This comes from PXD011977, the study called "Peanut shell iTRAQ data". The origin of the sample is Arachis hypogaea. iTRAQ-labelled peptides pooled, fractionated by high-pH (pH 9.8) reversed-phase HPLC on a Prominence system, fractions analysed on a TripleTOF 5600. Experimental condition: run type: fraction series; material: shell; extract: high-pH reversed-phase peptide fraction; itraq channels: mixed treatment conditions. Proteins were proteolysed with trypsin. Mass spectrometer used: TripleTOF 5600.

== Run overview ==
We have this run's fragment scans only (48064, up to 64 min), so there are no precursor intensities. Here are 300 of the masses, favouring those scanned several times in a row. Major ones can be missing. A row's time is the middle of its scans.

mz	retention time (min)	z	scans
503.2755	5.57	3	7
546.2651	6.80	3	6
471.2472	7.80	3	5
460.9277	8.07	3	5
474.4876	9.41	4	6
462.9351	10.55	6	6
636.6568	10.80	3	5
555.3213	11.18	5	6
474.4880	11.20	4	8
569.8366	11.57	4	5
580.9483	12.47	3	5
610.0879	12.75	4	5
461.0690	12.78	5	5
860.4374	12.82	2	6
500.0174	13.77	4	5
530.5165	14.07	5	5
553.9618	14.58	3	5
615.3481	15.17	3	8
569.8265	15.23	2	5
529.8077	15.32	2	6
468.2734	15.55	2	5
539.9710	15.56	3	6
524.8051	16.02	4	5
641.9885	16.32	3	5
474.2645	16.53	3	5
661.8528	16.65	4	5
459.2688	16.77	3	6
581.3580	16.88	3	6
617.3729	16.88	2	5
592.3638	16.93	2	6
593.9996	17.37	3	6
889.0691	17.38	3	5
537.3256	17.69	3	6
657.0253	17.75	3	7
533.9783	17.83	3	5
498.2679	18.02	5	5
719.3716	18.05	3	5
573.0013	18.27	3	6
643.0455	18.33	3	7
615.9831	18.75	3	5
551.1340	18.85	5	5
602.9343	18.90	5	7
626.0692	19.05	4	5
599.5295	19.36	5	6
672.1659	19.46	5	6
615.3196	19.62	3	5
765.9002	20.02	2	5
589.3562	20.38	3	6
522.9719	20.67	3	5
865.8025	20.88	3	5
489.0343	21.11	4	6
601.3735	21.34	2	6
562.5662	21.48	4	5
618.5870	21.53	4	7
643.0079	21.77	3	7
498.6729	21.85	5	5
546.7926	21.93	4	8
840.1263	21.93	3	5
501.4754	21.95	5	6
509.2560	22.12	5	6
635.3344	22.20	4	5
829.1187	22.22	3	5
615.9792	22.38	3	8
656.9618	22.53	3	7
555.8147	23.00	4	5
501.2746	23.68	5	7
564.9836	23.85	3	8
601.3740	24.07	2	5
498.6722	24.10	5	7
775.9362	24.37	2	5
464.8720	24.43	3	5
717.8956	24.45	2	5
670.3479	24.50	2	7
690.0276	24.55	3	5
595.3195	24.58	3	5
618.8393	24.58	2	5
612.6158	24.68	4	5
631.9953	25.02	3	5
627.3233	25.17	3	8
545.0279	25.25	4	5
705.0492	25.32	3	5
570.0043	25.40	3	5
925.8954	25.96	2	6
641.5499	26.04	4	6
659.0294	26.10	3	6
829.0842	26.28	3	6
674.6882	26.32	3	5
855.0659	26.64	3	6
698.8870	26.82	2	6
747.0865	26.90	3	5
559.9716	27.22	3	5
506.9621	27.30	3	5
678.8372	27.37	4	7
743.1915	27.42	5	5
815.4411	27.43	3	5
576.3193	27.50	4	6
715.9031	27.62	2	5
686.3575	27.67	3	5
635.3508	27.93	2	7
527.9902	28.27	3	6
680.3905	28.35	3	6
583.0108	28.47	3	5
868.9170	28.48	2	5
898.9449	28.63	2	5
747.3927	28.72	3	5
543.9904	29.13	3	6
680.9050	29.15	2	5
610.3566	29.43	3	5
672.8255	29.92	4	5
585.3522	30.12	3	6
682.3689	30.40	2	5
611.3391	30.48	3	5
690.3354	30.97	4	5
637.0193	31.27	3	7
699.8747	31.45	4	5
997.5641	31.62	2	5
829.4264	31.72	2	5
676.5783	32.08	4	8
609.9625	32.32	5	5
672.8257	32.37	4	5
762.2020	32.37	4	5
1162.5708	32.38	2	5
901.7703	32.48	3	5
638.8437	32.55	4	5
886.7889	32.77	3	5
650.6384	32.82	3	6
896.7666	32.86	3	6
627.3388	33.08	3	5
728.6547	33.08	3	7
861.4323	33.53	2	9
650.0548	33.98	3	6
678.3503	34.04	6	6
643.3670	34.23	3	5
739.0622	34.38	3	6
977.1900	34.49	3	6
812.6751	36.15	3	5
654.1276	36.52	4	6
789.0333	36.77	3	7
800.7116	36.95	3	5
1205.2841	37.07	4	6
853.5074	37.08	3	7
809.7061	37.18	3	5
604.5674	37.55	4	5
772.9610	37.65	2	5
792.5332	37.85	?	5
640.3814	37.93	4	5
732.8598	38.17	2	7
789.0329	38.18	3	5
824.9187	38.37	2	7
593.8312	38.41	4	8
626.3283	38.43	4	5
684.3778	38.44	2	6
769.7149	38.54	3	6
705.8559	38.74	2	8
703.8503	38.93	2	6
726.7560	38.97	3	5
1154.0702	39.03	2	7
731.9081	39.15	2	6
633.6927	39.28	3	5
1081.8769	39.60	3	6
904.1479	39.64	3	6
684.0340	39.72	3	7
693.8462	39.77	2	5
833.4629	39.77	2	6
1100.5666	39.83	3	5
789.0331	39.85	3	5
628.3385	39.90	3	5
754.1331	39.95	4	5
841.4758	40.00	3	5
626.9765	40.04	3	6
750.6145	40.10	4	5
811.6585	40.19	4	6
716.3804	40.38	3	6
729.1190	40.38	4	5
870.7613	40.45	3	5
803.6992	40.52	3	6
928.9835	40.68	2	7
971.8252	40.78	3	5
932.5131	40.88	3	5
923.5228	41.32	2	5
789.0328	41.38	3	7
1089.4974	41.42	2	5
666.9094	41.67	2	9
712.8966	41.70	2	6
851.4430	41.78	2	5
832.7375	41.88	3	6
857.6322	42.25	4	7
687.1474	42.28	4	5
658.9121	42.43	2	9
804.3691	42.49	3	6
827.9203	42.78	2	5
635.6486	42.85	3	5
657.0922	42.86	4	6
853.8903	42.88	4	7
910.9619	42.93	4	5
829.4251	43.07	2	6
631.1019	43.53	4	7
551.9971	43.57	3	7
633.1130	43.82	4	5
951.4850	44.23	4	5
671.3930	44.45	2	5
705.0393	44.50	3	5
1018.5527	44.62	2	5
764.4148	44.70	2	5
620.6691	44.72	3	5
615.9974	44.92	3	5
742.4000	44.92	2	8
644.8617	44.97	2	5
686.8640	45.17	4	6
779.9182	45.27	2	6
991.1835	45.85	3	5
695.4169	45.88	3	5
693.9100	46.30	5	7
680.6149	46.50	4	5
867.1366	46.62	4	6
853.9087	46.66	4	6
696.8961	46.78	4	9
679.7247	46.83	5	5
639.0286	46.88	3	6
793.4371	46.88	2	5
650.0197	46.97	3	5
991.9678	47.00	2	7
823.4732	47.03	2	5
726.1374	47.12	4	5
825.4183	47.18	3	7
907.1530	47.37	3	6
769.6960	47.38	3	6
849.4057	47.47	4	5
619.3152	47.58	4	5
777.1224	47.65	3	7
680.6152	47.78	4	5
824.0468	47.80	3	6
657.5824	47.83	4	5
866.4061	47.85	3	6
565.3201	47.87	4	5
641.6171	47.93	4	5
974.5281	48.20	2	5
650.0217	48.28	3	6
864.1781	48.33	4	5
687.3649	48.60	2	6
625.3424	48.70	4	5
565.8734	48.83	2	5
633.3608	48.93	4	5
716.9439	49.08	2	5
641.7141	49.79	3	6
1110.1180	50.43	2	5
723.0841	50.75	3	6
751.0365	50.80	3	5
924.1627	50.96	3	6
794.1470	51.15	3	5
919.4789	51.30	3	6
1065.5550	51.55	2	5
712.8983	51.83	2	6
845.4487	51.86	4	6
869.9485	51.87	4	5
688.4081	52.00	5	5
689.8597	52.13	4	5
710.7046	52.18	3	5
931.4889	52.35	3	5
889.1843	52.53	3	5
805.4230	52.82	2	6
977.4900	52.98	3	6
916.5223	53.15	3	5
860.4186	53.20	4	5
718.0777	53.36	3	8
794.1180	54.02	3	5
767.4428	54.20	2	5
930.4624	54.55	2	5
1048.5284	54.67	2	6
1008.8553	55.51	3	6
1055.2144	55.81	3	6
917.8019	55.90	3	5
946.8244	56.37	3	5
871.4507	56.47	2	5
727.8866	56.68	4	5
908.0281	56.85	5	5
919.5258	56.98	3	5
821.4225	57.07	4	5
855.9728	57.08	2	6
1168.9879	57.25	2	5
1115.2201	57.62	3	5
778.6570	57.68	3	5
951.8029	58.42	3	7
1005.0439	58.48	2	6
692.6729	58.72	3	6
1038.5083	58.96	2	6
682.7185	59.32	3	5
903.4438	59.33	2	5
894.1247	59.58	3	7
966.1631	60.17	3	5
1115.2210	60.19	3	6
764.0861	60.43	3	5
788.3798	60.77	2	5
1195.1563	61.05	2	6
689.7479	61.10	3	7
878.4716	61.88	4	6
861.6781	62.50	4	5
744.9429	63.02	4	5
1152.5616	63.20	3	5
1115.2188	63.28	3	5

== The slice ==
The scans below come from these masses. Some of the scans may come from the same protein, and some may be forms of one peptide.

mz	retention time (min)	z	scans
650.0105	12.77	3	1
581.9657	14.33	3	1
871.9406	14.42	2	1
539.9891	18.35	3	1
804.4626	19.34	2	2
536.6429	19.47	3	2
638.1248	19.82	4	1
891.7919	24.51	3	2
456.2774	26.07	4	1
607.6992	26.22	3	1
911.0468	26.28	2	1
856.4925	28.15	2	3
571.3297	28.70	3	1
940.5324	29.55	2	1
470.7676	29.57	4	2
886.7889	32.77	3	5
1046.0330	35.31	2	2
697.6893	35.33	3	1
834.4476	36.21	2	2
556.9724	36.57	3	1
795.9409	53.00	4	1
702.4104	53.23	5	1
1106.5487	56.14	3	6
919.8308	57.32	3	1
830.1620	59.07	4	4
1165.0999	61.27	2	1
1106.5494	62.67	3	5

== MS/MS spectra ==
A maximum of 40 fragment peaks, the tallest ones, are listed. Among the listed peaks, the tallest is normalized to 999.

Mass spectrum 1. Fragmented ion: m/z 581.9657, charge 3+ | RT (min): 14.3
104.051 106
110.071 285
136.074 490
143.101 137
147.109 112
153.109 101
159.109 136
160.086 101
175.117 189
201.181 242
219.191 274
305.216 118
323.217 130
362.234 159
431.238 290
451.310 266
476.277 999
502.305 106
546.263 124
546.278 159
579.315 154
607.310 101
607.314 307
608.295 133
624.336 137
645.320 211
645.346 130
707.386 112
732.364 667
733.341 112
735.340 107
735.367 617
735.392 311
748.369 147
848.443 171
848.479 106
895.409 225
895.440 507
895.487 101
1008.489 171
Putative peptide: [+304.2054]-GNMQLYSVDQQR at M+1 - secure
From: Clathrin heavy chain (Ahy_A07g031850, A0A445C5B9)
Assigned peaks: 476.277 = b2+, 732.364 = y6+, 735.367 = b4+, 895.440 = y7+, 136.074 = Y immonium, 607.314 = b3+, 431.238 = y3+, 645.320 = y5+, 175.117 = y1+, 362.234 = b1+, 579.315 = a3+, 546.263 = y4+, 707.386 = a4+, 104.051 = M immonium

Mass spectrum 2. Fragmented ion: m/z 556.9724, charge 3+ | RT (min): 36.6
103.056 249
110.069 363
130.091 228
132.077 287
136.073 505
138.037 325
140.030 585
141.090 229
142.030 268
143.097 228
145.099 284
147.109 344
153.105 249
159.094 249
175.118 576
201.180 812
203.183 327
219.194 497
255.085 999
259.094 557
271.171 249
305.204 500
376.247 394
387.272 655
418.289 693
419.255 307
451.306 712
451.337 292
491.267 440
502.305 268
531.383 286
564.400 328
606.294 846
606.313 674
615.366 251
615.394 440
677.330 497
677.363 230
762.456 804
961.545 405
Putative peptide: [+304.2054]-ADDATQFLDVIR at M+1 - secure
From: Clathrin heavy chain (Ahy_A07g031850, A0A445C5B9)
Assigned peaks: 762.456 = y6+, 606.313 = b3+, 387.272 = y3+, 175.118 = y1+, 677.330 = b4+, 491.267 = b2+, 615.394 = y5+, 376.247 = b1+, 502.305 = y4+

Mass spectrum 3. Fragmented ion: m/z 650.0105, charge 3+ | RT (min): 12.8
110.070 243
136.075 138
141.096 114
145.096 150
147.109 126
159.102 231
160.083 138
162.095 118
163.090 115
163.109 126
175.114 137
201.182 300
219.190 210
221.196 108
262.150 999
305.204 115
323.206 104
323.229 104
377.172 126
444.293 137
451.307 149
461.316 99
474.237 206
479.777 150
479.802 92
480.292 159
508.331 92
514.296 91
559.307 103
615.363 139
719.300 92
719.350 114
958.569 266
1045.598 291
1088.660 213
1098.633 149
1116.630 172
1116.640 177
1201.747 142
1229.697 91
Putative peptide: [+304.2054]-RPITADSALMNPN[+0.9840]SR - secure
From: Clathrin heavy chain (Ahy_A07g031850, A0A445C5B9)
Assigned peaks: 262.150 = y2+, 1045.598 = b7+, 958.569 = b6+, 474.237 = y4+, 1116.630 = b8+, 479.777 = b6++, 1098.633 = b8-H2O+, 615.363 = b9++, 377.172 = y3+, 461.316 = b1+, 514.296 = b7-H2O++, 1229.697 = b9+

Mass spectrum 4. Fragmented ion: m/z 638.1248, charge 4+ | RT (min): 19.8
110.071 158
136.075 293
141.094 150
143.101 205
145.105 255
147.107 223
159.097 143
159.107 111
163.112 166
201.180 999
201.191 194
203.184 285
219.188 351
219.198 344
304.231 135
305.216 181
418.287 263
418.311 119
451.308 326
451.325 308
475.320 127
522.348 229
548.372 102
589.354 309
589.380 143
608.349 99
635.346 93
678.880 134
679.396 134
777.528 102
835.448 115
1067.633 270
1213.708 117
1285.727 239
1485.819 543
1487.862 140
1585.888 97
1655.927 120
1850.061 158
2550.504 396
Putative peptide: [+304.2054]-GLGPETIRVC[+57.0215]NGLTAVK[+304.2054]R - uncertain
From: Increased DNA methylation (Ahy_B09g100129, A0A444XVT3), if the peptide is right
Assigned peaks: 475.320 = b2+, 777.528 = y4+

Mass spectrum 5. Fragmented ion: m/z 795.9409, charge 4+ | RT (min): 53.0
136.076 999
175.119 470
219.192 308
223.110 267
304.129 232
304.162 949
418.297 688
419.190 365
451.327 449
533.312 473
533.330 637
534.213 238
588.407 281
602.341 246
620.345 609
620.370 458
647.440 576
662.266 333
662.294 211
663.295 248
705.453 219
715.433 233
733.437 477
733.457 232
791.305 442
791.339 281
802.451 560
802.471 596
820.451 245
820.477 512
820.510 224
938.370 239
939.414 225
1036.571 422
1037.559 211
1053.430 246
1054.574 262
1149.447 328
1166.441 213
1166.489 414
Putative peptide: [+304.2054]-LIGLEDQLDYC[+57.0215]K[+304.2054]LK[+304.2054]MGESR - outside chance or [+304.2054]-LLGLVTQTSVYHWSIEGESEPVK[+304.2054] - outside chance
Another sequence also explains some of the peaks.
Assigned peaks, taking the likeliest candidate: 136.076 = Y immonium, 418.297 = b1+, 175.119 = y1+, 588.407 = b3+, 1054.574 = y12++

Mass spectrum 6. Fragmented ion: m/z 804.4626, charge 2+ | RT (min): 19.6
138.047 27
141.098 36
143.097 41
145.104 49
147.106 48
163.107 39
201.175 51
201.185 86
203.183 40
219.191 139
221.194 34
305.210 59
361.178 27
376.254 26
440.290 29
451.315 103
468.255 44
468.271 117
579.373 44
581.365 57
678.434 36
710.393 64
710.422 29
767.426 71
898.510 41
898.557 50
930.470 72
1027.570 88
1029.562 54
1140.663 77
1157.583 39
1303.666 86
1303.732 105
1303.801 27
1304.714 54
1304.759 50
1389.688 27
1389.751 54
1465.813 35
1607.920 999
Putative peptide: [+304.2054]-YIEGYVQK[+304.2054] - secure
From: Clathrin heavy chain (Ahy_A07g031850, A0A445C5B9)
Assigned peaks: 1607.920 = prec+, 468.271 = b1+, 451.315 = y1+, 1027.570 = y6+, 1140.663 = y7+, 930.470 = b5+, 767.426 = b4+, 710.393 = b3+, 305.210 = intact tag, 581.365 = b2+, 1029.562 = b6+, 579.373 = y2+, 898.510 = y5+, 678.434 = y3+, 440.290 = a1+

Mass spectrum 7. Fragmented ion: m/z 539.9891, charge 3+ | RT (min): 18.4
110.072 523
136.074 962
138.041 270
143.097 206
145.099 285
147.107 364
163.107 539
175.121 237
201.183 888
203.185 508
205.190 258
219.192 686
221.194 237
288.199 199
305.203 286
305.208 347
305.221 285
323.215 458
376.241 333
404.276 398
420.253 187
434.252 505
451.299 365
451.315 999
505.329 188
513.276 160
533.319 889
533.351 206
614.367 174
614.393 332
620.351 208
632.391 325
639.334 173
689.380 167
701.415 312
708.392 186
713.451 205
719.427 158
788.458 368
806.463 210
Putative peptide: [+304.2054]-VEVSSVVYK[+304.2054] - secure
From: Histone deacetylation protein Rxt3 (Ahy_A09g043726, A0A445BIY5)
Assigned peaks: 451.315 = y1+, 136.074 = Y immonium, 533.319 = b2+, 404.276 = b1+, 788.458 = b5-H2O+, 614.393 = y2+, 632.391 = b3+, 701.415 = b4-H2O+, 806.463 = b5+, 713.451 = y3+, 505.329 = a2+, 719.427 = b4+

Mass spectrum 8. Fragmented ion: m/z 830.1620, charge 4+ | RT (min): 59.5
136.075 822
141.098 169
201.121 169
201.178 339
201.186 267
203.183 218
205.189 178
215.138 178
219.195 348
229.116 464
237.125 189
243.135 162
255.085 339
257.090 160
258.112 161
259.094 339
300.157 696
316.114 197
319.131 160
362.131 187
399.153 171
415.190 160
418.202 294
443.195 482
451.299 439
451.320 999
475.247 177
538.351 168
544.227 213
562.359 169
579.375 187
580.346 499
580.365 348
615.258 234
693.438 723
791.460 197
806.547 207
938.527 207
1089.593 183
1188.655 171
Putative peptide: IDAIDEATYTYDYTISGGTGFQEILEK[+304.2054] - uncertain
From: Ara h 8 allergen isoform (Ahy_Scaffold6g108211, B0YIU5), if the peptide is right
Assigned peaks: 451.320 = y1+, 136.075 = Y immonium, 693.438 = y3+, 300.157 = b3+, 229.116 = b2+, 580.365 = y2+, 316.114 = int. DEA, 201.121 = a2+, 562.359 = y2-H2O+

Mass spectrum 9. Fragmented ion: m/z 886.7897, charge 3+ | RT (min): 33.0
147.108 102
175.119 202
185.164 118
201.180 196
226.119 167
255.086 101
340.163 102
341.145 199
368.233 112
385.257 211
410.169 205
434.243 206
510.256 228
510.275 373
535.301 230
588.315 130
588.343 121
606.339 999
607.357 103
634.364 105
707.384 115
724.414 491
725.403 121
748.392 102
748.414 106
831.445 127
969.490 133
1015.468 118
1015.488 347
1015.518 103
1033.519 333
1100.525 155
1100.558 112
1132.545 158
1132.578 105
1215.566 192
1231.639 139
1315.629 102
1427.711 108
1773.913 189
Putative peptide: [+304.2054]-ETAPQN[+0.9840]SVVIVDMNMPNQPLR - probable
From: Clathrin heavy chain (Ahy_A07g031850, A0A445C5B9)
Assigned peaks: 606.339 = b3+, 724.414 = y6+, 1015.488 = b7-H2O+, 1033.519 = b7+, 535.301 = b2+, 385.257 = y3+, 175.119 = y1+, 341.145 = int. PQN[+0.9840], 1215.566 = y10+, 226.119 = int. PQ, 1100.525 = y9+, 1231.639 = b9+, 969.490 = y8+, 831.445 = b5+, 707.384 = y6-NH3+, 368.233 = y3-NH3+, 1427.711 = y12+, 1132.578 = b8+, 340.163 = int. PNQ

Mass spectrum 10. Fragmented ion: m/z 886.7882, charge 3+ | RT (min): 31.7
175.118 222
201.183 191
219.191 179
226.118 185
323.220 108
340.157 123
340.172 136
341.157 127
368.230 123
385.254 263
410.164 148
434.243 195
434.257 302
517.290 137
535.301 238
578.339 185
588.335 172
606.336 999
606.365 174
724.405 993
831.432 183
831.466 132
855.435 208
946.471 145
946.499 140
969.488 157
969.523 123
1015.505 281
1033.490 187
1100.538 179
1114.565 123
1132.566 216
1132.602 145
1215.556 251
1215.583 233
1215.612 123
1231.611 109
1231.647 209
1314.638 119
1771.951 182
Same precursor as scan 9. Recurring here: scan 9's b8+, b9+, y1+, y3+, y6+, y8+, y9+ and y10+.
Putative peptide: [+304.2054]-ETAPQN[+0.9840]SVVIVDMNMPNQPLR - probable or [+304.2054]-ETAPQ[+0.9840]NSVVIVDMNMPNQPLR - outside chance
Positional isomers that this scan does not fully resolve.
From: Clathrin heavy chain (Ahy_A07g031850, A0A445C5B9)
Assigned peaks, taking the likeliest candidate: 606.336 = b3+, 724.405 = y6+, 434.257 = b1+, 1015.505 = b7-H2O+, 385.254 = y3+, 1215.556 = y10+, 535.301 = b2+, 175.118 = y1+, 1132.566 = b8+, 1231.647 = b9+, 855.435 = y7+, 1033.490 = b7+, 226.118 = int. PQ, 578.339 = a3+, 1100.538 = y9+, 588.335 = b3-H2O+, 969.488 = y8+, 946.471 = b6+, 517.290 = b2-H2O+, 831.466 = b5+, 368.230 = y3-NH3+, 1114.565 = b8-H2O+, 1314.638 = y11+

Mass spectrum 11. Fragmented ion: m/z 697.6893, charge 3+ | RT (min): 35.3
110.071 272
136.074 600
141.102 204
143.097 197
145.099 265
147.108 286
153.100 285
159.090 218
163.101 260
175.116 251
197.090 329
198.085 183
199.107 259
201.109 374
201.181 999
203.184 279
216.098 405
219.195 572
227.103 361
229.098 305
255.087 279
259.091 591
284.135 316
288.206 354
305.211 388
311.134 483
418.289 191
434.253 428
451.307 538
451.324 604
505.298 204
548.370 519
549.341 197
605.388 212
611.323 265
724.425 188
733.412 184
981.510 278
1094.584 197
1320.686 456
Putative peptide: [+42.0106]-ATNLPMTPELEQIHGEIR - probable
From: t-SNARE coiled-coil homology domain-containing protein (Ahy_A01g000545, A0A445EKH7)
Assigned peaks: 311.134 = b3-H2O+, 1320.686 = y11+, 288.206 = y2+, 197.090 = b2-H2O+, 981.510 = y8+, 110.071 = H immonium, 611.323 = y5+, 175.116 = y1+, 1094.584 = y9+

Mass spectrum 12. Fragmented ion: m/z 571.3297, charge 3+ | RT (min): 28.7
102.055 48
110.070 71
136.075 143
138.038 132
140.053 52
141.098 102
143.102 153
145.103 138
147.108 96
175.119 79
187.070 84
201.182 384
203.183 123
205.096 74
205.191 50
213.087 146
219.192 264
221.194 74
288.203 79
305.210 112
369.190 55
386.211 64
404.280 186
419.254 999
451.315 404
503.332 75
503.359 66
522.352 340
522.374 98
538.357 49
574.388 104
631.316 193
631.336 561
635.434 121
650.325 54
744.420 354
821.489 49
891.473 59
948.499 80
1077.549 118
Putative peptide: [+304.2054]-NPDLFGELAK[+304.2054] - secure
From: Carbonic anhydrase (Ahy_B03g062761, A0A444ZV68)
Assigned peaks: 419.254 = b1+, 631.336 = b3+, 451.315 = y1+, 744.420 = b4+, 522.352 = y2+, 213.087 = int. PD, 635.434 = y3+, 1077.549 = b7+, 305.210 = intact tag, 187.070 = int. GE, 948.499 = b6+, 205.096 = int. FG, 891.473 = b5+, 821.489 = y5+, 102.055 = E immonium

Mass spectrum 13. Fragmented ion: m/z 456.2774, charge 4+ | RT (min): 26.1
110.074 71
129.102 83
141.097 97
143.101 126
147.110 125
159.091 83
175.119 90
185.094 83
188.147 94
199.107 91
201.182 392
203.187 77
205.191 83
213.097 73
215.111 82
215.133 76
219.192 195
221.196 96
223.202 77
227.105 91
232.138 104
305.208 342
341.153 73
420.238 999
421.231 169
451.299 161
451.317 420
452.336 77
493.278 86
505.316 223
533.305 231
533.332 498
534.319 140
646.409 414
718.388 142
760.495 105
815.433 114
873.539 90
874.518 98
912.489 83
Putative peptide: [+304.2054]-DLIINPETGLK[+304.2054] at M+1 - probable or [+304.2054]-DLIIN[+0.9840]PETGLK[+304.2054] - outside chance
Deamidation and a 13C precursor both add about 1 Da.
From: Alpha/beta hydrolase fold-3 domain-containing protein (Ahy_A06g030031, A0A445CUY6)
Assigned peaks, taking the likeliest candidate: 420.238 = b1+, 533.332 = b2+, 451.317 = y1+, 646.409 = b3+, 873.539 = b5+

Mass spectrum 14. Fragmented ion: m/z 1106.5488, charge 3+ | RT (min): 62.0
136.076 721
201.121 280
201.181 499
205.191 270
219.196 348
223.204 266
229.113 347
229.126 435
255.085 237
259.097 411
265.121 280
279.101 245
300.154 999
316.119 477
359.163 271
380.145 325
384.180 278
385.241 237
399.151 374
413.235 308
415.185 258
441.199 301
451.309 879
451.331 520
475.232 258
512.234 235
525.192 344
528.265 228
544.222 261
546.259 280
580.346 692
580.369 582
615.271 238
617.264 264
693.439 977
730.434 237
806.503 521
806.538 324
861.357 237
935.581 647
Putative peptide: IDAIDEATYTYDYTISGGTGFQEILEK[+304.2054] - probable
From: Ara h 8 allergen isoform (Ahy_Scaffold6g108211, B0YIU5)
Assigned peaks: 300.154 = b3+, 693.439 = y3+, 136.076 = Y immonium, 935.581 = y5+, 580.369 = y2+, 380.145 = int. TYD, 806.538 = y4+, 413.235 = b4+, 201.121 = a2+, 385.241 = a4+, 528.265 = b5+

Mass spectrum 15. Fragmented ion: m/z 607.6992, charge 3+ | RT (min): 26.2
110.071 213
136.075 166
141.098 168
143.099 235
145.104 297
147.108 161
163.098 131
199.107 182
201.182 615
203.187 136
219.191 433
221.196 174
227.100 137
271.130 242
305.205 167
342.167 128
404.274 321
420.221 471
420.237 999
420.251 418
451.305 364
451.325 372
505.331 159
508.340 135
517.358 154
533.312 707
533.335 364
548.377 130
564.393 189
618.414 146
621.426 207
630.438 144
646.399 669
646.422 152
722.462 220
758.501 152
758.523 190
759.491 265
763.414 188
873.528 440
Putative peptide: [+304.2054]-DLIINPETGLK[+304.2054] - secure
From: Alpha/beta hydrolase fold-3 domain-containing protein (Ahy_A06g030031, A0A445CUY6)
Assigned peaks: 420.237 = b1+, 533.312 = b2+, 646.399 = b3+, 873.528 = b5+, 451.325 = y1+, 759.491 = b4+, 722.462 = y4+, 621.426 = y3+, 564.393 = y2+, 505.331 = a2+, 618.414 = a3+

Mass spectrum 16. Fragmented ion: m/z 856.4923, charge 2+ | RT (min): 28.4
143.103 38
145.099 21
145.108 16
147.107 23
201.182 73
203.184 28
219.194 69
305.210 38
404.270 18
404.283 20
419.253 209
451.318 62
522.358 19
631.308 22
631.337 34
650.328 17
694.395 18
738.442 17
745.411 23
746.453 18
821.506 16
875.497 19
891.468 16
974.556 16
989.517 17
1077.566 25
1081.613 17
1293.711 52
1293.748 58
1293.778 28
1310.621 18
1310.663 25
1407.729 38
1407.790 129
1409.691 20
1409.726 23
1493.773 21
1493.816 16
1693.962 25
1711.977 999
The same neutral mass as scan 12, in a different charge state and at about the same time. Recurring here: scan 12's b1+, b3+, b7+, y1+, y2+ and y5+.
Putative peptide: [+304.2054]-NPDLFGELAK[+304.2054] - secure
From: Carbonic anhydrase (Ahy_B03g062761, A0A444ZV68)
Assigned peaks: 419.253 = b1+, 451.318 = y1+, 1293.748 = y9+, 631.337 = b3+, 1077.566 = b7+, 522.358 = y2+, 821.506 = y5+

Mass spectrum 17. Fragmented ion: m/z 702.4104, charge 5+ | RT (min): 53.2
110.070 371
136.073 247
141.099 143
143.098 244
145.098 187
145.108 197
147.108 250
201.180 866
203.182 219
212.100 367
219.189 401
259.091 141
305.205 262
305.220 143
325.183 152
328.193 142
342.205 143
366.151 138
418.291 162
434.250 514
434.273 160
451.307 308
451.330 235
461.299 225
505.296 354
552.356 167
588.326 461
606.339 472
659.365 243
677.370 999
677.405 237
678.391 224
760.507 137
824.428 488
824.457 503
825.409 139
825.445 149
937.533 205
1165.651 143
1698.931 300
Putative peptide: [+304.2054]-EATAFLLDVLK[+304.2054]PNLPEHAFLQTK[+304.2054] - probable
From: Clathrin heavy chain (Ahy_A07g031850, A0A445C5B9)
Assigned peaks: 677.370 = b4+, 434.250 = b1+, 824.457 = b5+, 606.339 = b3+, 588.326 = b3-H2O+, 110.070 = H immonium, 505.296 = b2+, 1698.931 = y12+, 659.365 = b4-H2O+, 937.533 = b6+, 552.356 = y2+, 1165.651 = b8+

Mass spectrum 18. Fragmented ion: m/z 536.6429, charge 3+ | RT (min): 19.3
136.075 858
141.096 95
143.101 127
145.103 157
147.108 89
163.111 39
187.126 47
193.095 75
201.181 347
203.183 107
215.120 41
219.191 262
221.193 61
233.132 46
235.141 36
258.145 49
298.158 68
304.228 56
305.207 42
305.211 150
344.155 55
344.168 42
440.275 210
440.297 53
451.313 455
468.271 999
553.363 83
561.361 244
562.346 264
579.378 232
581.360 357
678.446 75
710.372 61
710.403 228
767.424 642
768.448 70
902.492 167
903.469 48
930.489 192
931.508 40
The same neutral mass as scan 6, in a different charge state and at about the same time. Recurring here: scan 6's b1+, b2+, b3+, b4+, b5+, y2+ and y3+.
Putative peptide: [+304.2054]-YIEGYVQK[+304.2054] - secure
From: Clathrin heavy chain (Ahy_A07g031850, A0A445C5B9)
Assigned peaks: 468.271 = b1+, 136.075 = Y immonium, 767.424 = b4+, 581.360 = b2+, 562.346 = y2-NH3+, 579.378 = y2+, 710.403 = b3+, 930.489 = b5+, 902.492 = a5+, 305.211 = intact tag, 553.363 = a2+, 678.446 = y3+

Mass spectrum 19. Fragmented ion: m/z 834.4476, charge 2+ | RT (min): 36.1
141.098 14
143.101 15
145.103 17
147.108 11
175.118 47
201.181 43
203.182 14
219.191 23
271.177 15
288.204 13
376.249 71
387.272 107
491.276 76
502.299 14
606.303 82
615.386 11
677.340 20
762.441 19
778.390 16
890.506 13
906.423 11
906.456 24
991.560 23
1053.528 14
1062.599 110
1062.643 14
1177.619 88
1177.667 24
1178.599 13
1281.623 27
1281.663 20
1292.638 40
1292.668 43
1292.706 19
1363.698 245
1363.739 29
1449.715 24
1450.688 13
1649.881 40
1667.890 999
Putative peptide: [+304.2054]-ADDATQFLDVIR - secure
From: Clathrin heavy chain (Ahy_A07g031850, A0A445C5B9)
Assigned peaks: 1667.890 = prec+, 1062.599 = y9+, 387.272 = y3+, 1177.619 = y10+, 606.303 = b3+, 491.276 = b2+, 376.249 = b1+, 175.118 = y1+, 1292.638 = y11+, 1281.623 = b9+, 906.456 = b6+, 991.560 = y8+, 677.340 = b4+, 762.441 = y6+, 778.390 = b5+, 271.177 = y2-NH3+, 1053.528 = b7+, 502.299 = y4+, 890.506 = y7+, 288.204 = y2+, 615.386 = y5+

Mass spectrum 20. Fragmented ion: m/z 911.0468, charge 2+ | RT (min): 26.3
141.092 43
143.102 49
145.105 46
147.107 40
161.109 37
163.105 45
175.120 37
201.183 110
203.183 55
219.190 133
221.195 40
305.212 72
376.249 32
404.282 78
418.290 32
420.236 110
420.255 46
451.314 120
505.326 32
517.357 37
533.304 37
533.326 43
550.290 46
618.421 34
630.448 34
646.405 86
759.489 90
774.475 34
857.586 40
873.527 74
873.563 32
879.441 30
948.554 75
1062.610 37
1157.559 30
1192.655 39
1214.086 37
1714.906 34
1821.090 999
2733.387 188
Same neutral mass as scan 15, in a different charge state and at about the same time. Shared peaks include that scan's b1+, b3+, b4+, b5+ and y1+.
Putative peptide: [+304.2054]-DLIINPETGLK[+304.2054] - probable
From: Alpha/beta hydrolase fold-3 domain-containing protein (Ahy_A06g030031, A0A445CUY6)
Assigned peaks: 1821.090 = prec+, 451.314 = y1+, 420.236 = b1+, 759.489 = b4+, 646.405 = b3+, 948.554 = y6+, 873.527 = b5+, 305.212 = intact tag, 533.326 = b2+, 1062.610 = y7+, 618.421 = a3+, 505.326 = a2+

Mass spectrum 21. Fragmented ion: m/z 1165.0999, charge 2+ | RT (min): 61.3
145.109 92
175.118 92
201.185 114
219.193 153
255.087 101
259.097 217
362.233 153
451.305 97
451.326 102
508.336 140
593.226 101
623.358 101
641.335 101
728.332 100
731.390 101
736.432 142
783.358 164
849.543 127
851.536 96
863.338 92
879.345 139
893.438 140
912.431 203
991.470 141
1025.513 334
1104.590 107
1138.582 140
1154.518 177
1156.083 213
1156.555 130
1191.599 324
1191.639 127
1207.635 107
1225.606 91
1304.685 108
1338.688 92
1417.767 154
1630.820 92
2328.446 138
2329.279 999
Putative peptide: [+304.2054]-GC[+57.0215]FNELISLMESGLGLER - probable
From: Clathrin heavy chain (Ahy_A07g031850, A0A445C5B9)
Assigned peaks: 1025.513 = b6+, 1191.599 = y11+, 1156.083 = prec-H2O++, 912.431 = b5+, 1417.767 = y13+, 362.233 = b1+, 991.470 = y9+, 1138.582 = b7+, 1304.685 = y12+, 1104.590 = y10+, 641.335 = a3+, 175.118 = y1+, 1338.688 = b9+, 1225.606 = b8+

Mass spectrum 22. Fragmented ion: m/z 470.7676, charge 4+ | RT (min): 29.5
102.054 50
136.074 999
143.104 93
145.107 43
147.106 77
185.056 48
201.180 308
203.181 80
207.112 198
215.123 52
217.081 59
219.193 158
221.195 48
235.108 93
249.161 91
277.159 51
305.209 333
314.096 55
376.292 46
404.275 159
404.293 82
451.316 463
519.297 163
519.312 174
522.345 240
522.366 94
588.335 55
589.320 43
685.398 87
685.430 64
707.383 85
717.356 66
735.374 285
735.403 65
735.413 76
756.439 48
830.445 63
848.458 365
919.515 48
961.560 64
Putative peptide: [+304.2054]-VDSELIYAYAK[+304.2054] - secure
From: Clathrin heavy chain (Ahy_A07g031850, A0A445C5B9)
Assigned peaks: 136.074 = Y immonium, 451.316 = y1+, 848.458 = b5+, 305.209 = intact tag, 735.374 = b4+, 522.345 = y2+, 207.112 = int. YA-CO, 519.312 = b2+, 404.275 = b1+, 235.108 = int. YA, 707.383 = a4+, 685.430 = y3+, 961.560 = b6+, 830.445 = b5-H2O+, 217.081 = int. SE, 588.335 = b3-H2O+, 102.054 = E immonium, 919.515 = y5+, 376.292 = a1+

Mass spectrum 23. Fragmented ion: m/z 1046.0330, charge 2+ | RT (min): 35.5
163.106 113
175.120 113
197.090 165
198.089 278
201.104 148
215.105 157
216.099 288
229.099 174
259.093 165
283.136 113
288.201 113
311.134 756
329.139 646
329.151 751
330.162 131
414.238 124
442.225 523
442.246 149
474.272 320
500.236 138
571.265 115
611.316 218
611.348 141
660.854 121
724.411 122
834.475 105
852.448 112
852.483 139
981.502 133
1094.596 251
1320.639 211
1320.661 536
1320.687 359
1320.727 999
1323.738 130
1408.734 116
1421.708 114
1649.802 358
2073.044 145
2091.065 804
The same neutral mass as scan 11, in a different charge state and at about the same time. Shared peaks include scan 11's y1+, y2+, y5+, y8+, y9+ and y11+.
Putative peptide: [+42.0106]-ATNLPMTPELEQIHGEIR - secure
From: t-SNARE coiled-coil homology domain-containing protein (Ahy_A01g000545, A0A445EKH7)
Assigned peaks: 2091.065 = prec+, 311.134 = b3-H2O+, 329.151 = b3+, 442.225 = b4+, 1320.687 = y11+, 1649.802 = y14+, 474.272 = y4+, 216.099 = int. TN, 198.089 = int. TN-H2O, 1094.596 = y9+, 611.316 = y5+, 229.099 = int. PM, 197.090 = b2-H2O+, 215.105 = b2+, 201.104 = int. PM-CO, 852.483 = y7+, 500.236 = int. ELEQ, 981.502 = y8+, 414.238 = a4+, 724.411 = y6+, 660.854 = y11++, 288.201 = y2+, 175.120 = y1+

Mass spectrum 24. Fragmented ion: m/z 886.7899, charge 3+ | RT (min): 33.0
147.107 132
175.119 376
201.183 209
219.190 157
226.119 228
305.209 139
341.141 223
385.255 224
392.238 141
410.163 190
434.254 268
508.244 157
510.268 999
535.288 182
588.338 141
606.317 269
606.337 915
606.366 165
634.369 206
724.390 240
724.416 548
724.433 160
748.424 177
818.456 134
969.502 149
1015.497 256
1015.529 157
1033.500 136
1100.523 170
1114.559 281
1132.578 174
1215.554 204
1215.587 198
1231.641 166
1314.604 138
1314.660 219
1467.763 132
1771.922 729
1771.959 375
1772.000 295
The same precursor as scan 9 and at about the same time. Shared peaks include that scan's b8+, b9+, y1+, y3+, y6+, y8+, y9+ and y10+.
Putative peptide: [+304.2054]-ETAPQN[+0.9840]SVVIVDMNMPNQPLR - favoured or [+304.2054]-ETAPQ[+0.9840]NSVVIVDMNMPNQPLR - outside chance
Positional isomers that this scan does not fully resolve.
From: Clathrin heavy chain (Ahy_A07g031850, A0A445C5B9)
Assigned peaks, taking the likeliest candidate: 606.337 = b3+, 724.416 = y6+, 175.119 = y1+, 1114.559 = b8-H2O+, 434.254 = b1+, 1015.497 = b7-H2O+, 226.119 = int. PQ, 385.255 = y3+, 1215.554 = y10+, 1132.578 = b8+, 1100.523 = y9+, 1231.641 = b9+, 969.502 = y8+, 588.338 = b3-H2O+, 305.209 = intact tag, 1314.604 = y11+, 1033.500 = b7+

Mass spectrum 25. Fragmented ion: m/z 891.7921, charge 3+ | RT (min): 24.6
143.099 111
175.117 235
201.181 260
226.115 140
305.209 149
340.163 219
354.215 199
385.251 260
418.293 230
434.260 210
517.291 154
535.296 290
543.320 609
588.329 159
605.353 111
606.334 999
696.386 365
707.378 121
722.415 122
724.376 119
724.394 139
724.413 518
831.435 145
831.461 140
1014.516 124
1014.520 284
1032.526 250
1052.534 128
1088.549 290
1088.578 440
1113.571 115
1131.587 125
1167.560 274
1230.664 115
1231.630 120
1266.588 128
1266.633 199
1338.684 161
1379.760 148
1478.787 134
Against scan 9, this peptide measures about 15.01 Da heavier. Recurring here: scan 9's b2+, b3+, b5+, y1+, y3+ and y6+.
Putative peptide: [+304.2054]-ETAPQNSVVIVDM[+15.9949]NMPNQPLR - favoured or [+304.2054]-ETAPQNSVVIVDMNM[+15.9949]PNQPLR - outside chance
Positional isomers that this scan does not fully resolve.
From: Clathrin heavy chain (Ahy_A07g031850, A0A445C5B9)
Assigned peaks, taking the likeliest candidate: 606.334 = b3+, 724.413 = y6+, 535.296 = b2+, 1167.560 = y10-CH4SO+, 385.251 = y3+, 1032.526 = b7+, 175.117 = y1+, 434.260 = b1+, 588.329 = b3-H2O+, 517.291 = b2-H2O+, 305.209 = intact tag, 831.461 = b5+, 1131.587 = b8+, 1014.516 = b7-H2O+, 707.378 = y6-NH3+, 1113.571 = b8-H2O+, 1230.664 = b9+

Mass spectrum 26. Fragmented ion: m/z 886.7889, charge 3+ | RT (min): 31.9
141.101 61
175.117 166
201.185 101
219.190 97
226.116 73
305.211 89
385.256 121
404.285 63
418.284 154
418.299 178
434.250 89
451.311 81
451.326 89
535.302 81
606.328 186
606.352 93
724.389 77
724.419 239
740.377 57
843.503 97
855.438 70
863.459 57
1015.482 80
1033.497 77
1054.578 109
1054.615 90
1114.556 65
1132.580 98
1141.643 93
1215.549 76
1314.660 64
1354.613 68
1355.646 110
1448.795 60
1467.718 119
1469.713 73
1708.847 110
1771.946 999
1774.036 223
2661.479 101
Same precursor as scan 10 and at about the same time. The peaks in common include that scan's b3+, b7+, b8+, y1+, y3+, y6+, y7+ and y10+.
Putative peptide: [+304.2054]-ETAPQN[+0.9840]SVVIVDMNMPNQPLR - favoured or [+304.2054]-ETAPQ[+0.9840]NSVVIVDMNMPNQPLR - outside chance
Positional isomers that this scan does not fully resolve.
From: Clathrin heavy chain (Ahy_A07g031850, A0A445C5B9)
Assigned peaks, taking the likeliest candidate: 724.419 = y6+, 606.328 = b3+, 175.117 = y1+, 385.256 = y3+, 1132.580 = b8+, 305.211 = intact tag, 434.250 = b1+, 535.302 = b2+, 1015.482 = b7-H2O+, 1033.497 = b7+, 1215.549 = y10+, 855.438 = y7+, 1114.556 = b8-H2O+

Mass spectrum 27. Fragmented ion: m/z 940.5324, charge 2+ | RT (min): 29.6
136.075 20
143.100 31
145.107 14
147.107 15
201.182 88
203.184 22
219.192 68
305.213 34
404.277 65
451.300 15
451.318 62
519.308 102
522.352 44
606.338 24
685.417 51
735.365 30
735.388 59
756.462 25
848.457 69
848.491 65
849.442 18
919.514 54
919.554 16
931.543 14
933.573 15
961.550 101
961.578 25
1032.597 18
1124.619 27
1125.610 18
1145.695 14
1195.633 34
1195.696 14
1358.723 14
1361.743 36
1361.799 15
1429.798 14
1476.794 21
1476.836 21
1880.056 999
The same neutral mass as scan 22, in a different charge state and at about the same time. Shared peaks include scan 22's b2+, b4+, b5+, b6+, y1+, y2+, y3+ and y5+.
Putative peptide: [+304.2054]-VDSELIYAYAK[+304.2054] - secure
From: Clathrin heavy chain (Ahy_A07g031850, A0A445C5B9)
Assigned peaks: 1880.056 = prec+, 519.308 = b2+, 961.550 = b6+, 848.457 = b5+, 404.277 = b1+, 451.318 = y1+, 735.388 = b4+, 919.514 = y5+, 685.417 = y3+, 522.352 = y2+, 1361.743 = y9+, 1195.633 = b8+, 305.213 = intact tag, 1124.619 = b7+, 756.462 = y4+, 606.338 = b3+, 1476.794 = y10+, 136.075 = Y immonium, 1032.597 = y6+, 931.543 = prec-H2O++, 1145.695 = y7+, 1358.723 = b9+

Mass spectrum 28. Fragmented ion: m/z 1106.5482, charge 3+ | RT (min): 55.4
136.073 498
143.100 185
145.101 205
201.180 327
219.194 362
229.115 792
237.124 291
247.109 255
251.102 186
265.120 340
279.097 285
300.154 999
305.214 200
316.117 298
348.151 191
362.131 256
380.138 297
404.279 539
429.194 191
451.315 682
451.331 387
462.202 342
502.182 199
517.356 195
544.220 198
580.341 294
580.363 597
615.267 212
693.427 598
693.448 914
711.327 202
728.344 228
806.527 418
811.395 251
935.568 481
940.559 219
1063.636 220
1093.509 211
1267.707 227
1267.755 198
Same precursor as scan 14, but 7 min earlier. Recurring here: scan 14's b3+, y2+, y3+, y4+ and y5+.
Putative peptide: IDAIDEATYTYDYTISGGTGFQEILEK[+304.2054] - probable
From: Ara h 8 allergen isoform (Ahy_Scaffold6g108211, B0YIU5)
Assigned peaks: 300.154 = b3+, 693.448 = y3+, 229.115 = b2+, 451.315 = y1+, 580.363 = y2+, 935.568 = y5+, 806.527 = y4+, 265.120 = int. TY, 237.124 = int. TY-CO, 279.097 = int. YD, 247.109 = int. TY-H2O, 811.395 = b8-H2O+, 728.344 = b7+, 1267.707 = y8+, 1063.636 = y6+, 1093.509 = b10+, 305.214 = intact tag, 429.194 = int. AIDE, 251.102 = int. YD-CO

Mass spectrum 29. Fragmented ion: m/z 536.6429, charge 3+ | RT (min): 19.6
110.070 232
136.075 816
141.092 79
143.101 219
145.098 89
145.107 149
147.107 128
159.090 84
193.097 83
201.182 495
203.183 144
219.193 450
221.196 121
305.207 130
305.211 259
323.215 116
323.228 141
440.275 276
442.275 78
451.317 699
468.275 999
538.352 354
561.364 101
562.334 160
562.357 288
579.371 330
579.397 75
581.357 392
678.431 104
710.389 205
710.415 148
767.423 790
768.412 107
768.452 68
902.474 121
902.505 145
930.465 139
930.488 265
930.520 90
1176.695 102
The same precursor as scan 18 and at about the same time. The peaks in common include scan 18's b1+, b2+, b4+, b5+ and y2+.
Putative peptide: [+304.2054]-YIEGYVQK[+304.2054] - secure
From: Clathrin heavy chain (Ahy_A07g031850, A0A445C5B9)
Assigned peaks: 468.275 = b1+, 136.075 = Y immonium, 767.423 = b4+, 451.317 = y1+, 581.357 = b2+, 579.371 = y2+, 562.357 = y2-NH3+, 440.275 = a1+, 930.488 = b5+, 305.211 = intact tag, 561.364 = y2-H2O+

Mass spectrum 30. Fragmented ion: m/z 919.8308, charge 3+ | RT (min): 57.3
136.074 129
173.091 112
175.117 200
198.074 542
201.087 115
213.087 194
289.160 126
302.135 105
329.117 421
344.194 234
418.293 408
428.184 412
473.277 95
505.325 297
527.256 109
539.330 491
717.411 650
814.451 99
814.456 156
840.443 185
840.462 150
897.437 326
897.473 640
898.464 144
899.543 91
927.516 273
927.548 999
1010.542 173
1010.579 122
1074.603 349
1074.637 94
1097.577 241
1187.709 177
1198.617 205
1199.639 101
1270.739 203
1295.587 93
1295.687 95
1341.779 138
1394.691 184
Putative peptide: [+304.2054]-ISPDPIFLTAEATSLGGFYAINR - secure
From: Clathrin heavy chain (Ahy_A07g031850, A0A445C5B9)
Assigned peaks: 927.548 = b6+, 717.411 = b4+, 897.473 = y8+, 418.293 = b1+, 1074.603 = b7+, 505.325 = b2+, 1097.577 = y10+, 1198.617 = y11+, 1270.739 = b9-H2O+, 175.117 = y1+, 213.087 = int. PD, 840.443 = y7+, 1187.709 = b8+, 1010.542 = y9+, 814.456 = b5+, 1341.779 = b10-H2O+, 136.074 = Y immonium, 289.160 = y2+, 201.087 = int. AE, 173.091 = int. TA, 302.135 = int. TAE, 473.277 = y4+, 899.543 = a6+

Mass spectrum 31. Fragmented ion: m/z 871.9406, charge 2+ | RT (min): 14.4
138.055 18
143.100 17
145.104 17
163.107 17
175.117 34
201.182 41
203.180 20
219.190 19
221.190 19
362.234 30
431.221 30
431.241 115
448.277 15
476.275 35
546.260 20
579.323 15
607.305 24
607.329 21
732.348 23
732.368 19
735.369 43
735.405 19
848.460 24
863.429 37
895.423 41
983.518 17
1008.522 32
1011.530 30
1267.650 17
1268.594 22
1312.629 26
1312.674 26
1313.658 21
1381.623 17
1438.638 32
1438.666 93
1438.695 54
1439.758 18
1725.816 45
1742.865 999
Putative peptide: [+304.2054]-GNMQLYSVDQQR - secure
From: Clathrin heavy chain (Ahy_A07g031850, A0A445C5B9)
Assigned peaks: 431.241 = y3+, 735.369 = b4+, 895.423 = y7+, 863.429 = prec-NH3++, 476.275 = b2+, 175.117 = y1+, 1008.522 = y8+, 362.234 = b1+, 1011.530 = b6+, 1312.629 = b9+, 848.460 = b5+, 607.329 = b3+, 546.260 = y4+, 732.368 = y6+, 579.323 = a3+, 448.277 = a2+

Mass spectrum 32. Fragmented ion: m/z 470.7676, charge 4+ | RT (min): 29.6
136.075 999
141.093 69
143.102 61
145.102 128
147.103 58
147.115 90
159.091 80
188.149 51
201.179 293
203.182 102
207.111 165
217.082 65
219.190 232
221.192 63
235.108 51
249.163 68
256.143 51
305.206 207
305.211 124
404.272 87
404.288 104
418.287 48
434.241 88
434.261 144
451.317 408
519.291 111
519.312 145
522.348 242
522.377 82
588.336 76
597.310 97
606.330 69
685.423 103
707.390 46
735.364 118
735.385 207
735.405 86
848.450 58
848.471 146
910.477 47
The same precursor as scan 22 and at about the same time. Shared peaks include scan 22's b2+, b4+, b5+, y1+, y2+ and y3+.
Putative peptide: [+304.2054]-VDSELIYAYAK[+304.2054] - secure
From: Clathrin heavy chain (Ahy_A07g031850, A0A445C5B9)
Assigned peaks: 136.075 = Y immonium, 451.317 = y1+, 522.348 = y2+, 735.385 = b4+, 207.111 = int. YA-CO, 848.471 = b5+, 519.312 = b2+, 305.211 = intact tag, 404.288 = b1+, 685.423 = y3+, 588.336 = b3-H2O+, 606.330 = b3+, 217.082 = int. SE, 235.108 = int. YA, 707.390 = a4+

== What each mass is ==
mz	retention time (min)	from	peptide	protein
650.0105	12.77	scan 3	[+304.2054]-RPITADSALMNPN[+0.9840]SR	Clathrin heavy chain (A0A445C5B9)
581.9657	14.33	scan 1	[+304.2054]-GNMQLYSVDQQR at M+1	Clathrin heavy chain (A0A445C5B9)
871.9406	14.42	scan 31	[+304.2054]-GNMQLYSVDQQR	Clathrin heavy chain (A0A445C5B9)
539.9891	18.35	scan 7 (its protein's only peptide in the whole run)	[+304.2054]-VEVSSVVYK[+304.2054]	Histone deacetylation protein Rxt3 (A0A445BIY5) (rests on one peptide)
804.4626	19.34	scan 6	[+304.2054]-YIEGYVQK[+304.2054]	Clathrin heavy chain (A0A445C5B9)
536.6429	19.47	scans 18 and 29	[+304.2054]-YIEGYVQK[+304.2054]	Clathrin heavy chain (A0A445C5B9)
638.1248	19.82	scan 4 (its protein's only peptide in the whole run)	[+304.2054]-GLGPETIRVC[+57.0215]NGLTAVK[+304.2054]R (uncertain)	Increased DNA methylation (A0A444XVT3), if the peptide is right (rests on one peptide)
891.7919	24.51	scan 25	[+304.2054]-ETAPQNSVVIVDM[+15.9949]NMPNQPLR (site uncertain)	Clathrin heavy chain (A0A445C5B9)
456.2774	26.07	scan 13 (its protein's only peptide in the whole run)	[+304.2054]-DLIINPETGLK[+304.2054] at M+1	Alpha/beta hydrolase fold-3 domain-containing protein (A0A445CUY6) (rests on one peptide)
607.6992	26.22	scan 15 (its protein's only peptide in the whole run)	[+304.2054]-DLIINPETGLK[+304.2054]	Alpha/beta hydrolase fold-3 domain-containing protein (A0A445CUY6) (rests on one peptide)
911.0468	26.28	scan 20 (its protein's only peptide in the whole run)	[+304.2054]-DLIINPETGLK[+304.2054]	Alpha/beta hydrolase fold-3 domain-containing protein (A0A445CUY6) (rests on one peptide)
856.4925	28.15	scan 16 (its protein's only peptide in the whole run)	[+304.2054]-NPDLFGELAK[+304.2054]	Carbonic anhydrase (A0A444ZV68) (rests on one peptide)
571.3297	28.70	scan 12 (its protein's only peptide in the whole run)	[+304.2054]-NPDLFGELAK[+304.2054]	Carbonic anhydrase (A0A444ZV68) (rests on one peptide)
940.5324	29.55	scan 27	[+304.2054]-VDSELIYAYAK[+304.2054]	Clathrin heavy chain (A0A445C5B9)
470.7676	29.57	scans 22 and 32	[+304.2054]-VDSELIYAYAK[+304.2054]	Clathrin heavy chain (A0A445C5B9)
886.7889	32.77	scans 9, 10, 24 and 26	[+304.2054]-ETAPQN[+0.9840]SVVIVDMNMPNQPLR	Clathrin heavy chain (A0A445C5B9)
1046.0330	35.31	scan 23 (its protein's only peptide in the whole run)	[+42.0106]-ATNLPMTPELEQIHGEIR	t-SNARE coiled-coil homology domain-containing protein (A0A445EKH7) (rests on one peptide)
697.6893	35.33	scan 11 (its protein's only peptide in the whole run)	[+42.0106]-ATNLPMTPELEQIHGEIR	t-SNARE coiled-coil homology domain-containing protein (A0A445EKH7) (rests on one peptide)
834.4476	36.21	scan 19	[+304.2054]-ADDATQFLDVIR	Clathrin heavy chain (A0A445C5B9)
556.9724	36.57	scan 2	[+304.2054]-ADDATQFLDVIR at M+1	Clathrin heavy chain (A0A445C5B9)
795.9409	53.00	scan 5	[+304.2054]-LIGLEDQLDYC[+57.0215]K[+304.2054]LK[+304.2054]MGESR (only a guess)	-
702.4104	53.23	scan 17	[+304.2054]-EATAFLLDVLK[+304.2054]PNLPEHAFLQTK[+304.2054]	Clathrin heavy chain (A0A445C5B9)
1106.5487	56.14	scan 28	IDAIDEATYTYDYTISGGTGFQEILEK[+304.2054]	Ara h 8 allergen isoform (B0YIU5)
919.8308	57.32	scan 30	[+304.2054]-ISPDPIFLTAEATSLGGFYAINR	Clathrin heavy chain (A0A445C5B9)
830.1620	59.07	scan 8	IDAIDEATYTYDYTISGGTGFQEILEK[+304.2054] (uncertain)	Ara h 8 allergen isoform (B0YIU5), if the peptide is right
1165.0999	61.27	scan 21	[+304.2054]-GC[+57.0215]FNELISLMESGLGLER	Clathrin heavy chain (A0A445C5B9)
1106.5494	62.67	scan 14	IDAIDEATYTYDYTISGGTGFQEILEK[+304.2054]	Ara h 8 allergen isoform (B0YIU5)

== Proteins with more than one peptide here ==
- Scans 1, 2, 3, 6, 9, 10, 17, 18, 19, 21, 22, 24, 25, 26, 27, 29, 30, 31 and 32: 9 peptides of Clathrin heavy chain (Ahy_A07g031850, A0A445C5B9). These scans cover residues 43-78, 189-200, 311-333, 575-597, 813-820, 1145-1156, 1183-1193 and 1308-1325 of its 1708 residues.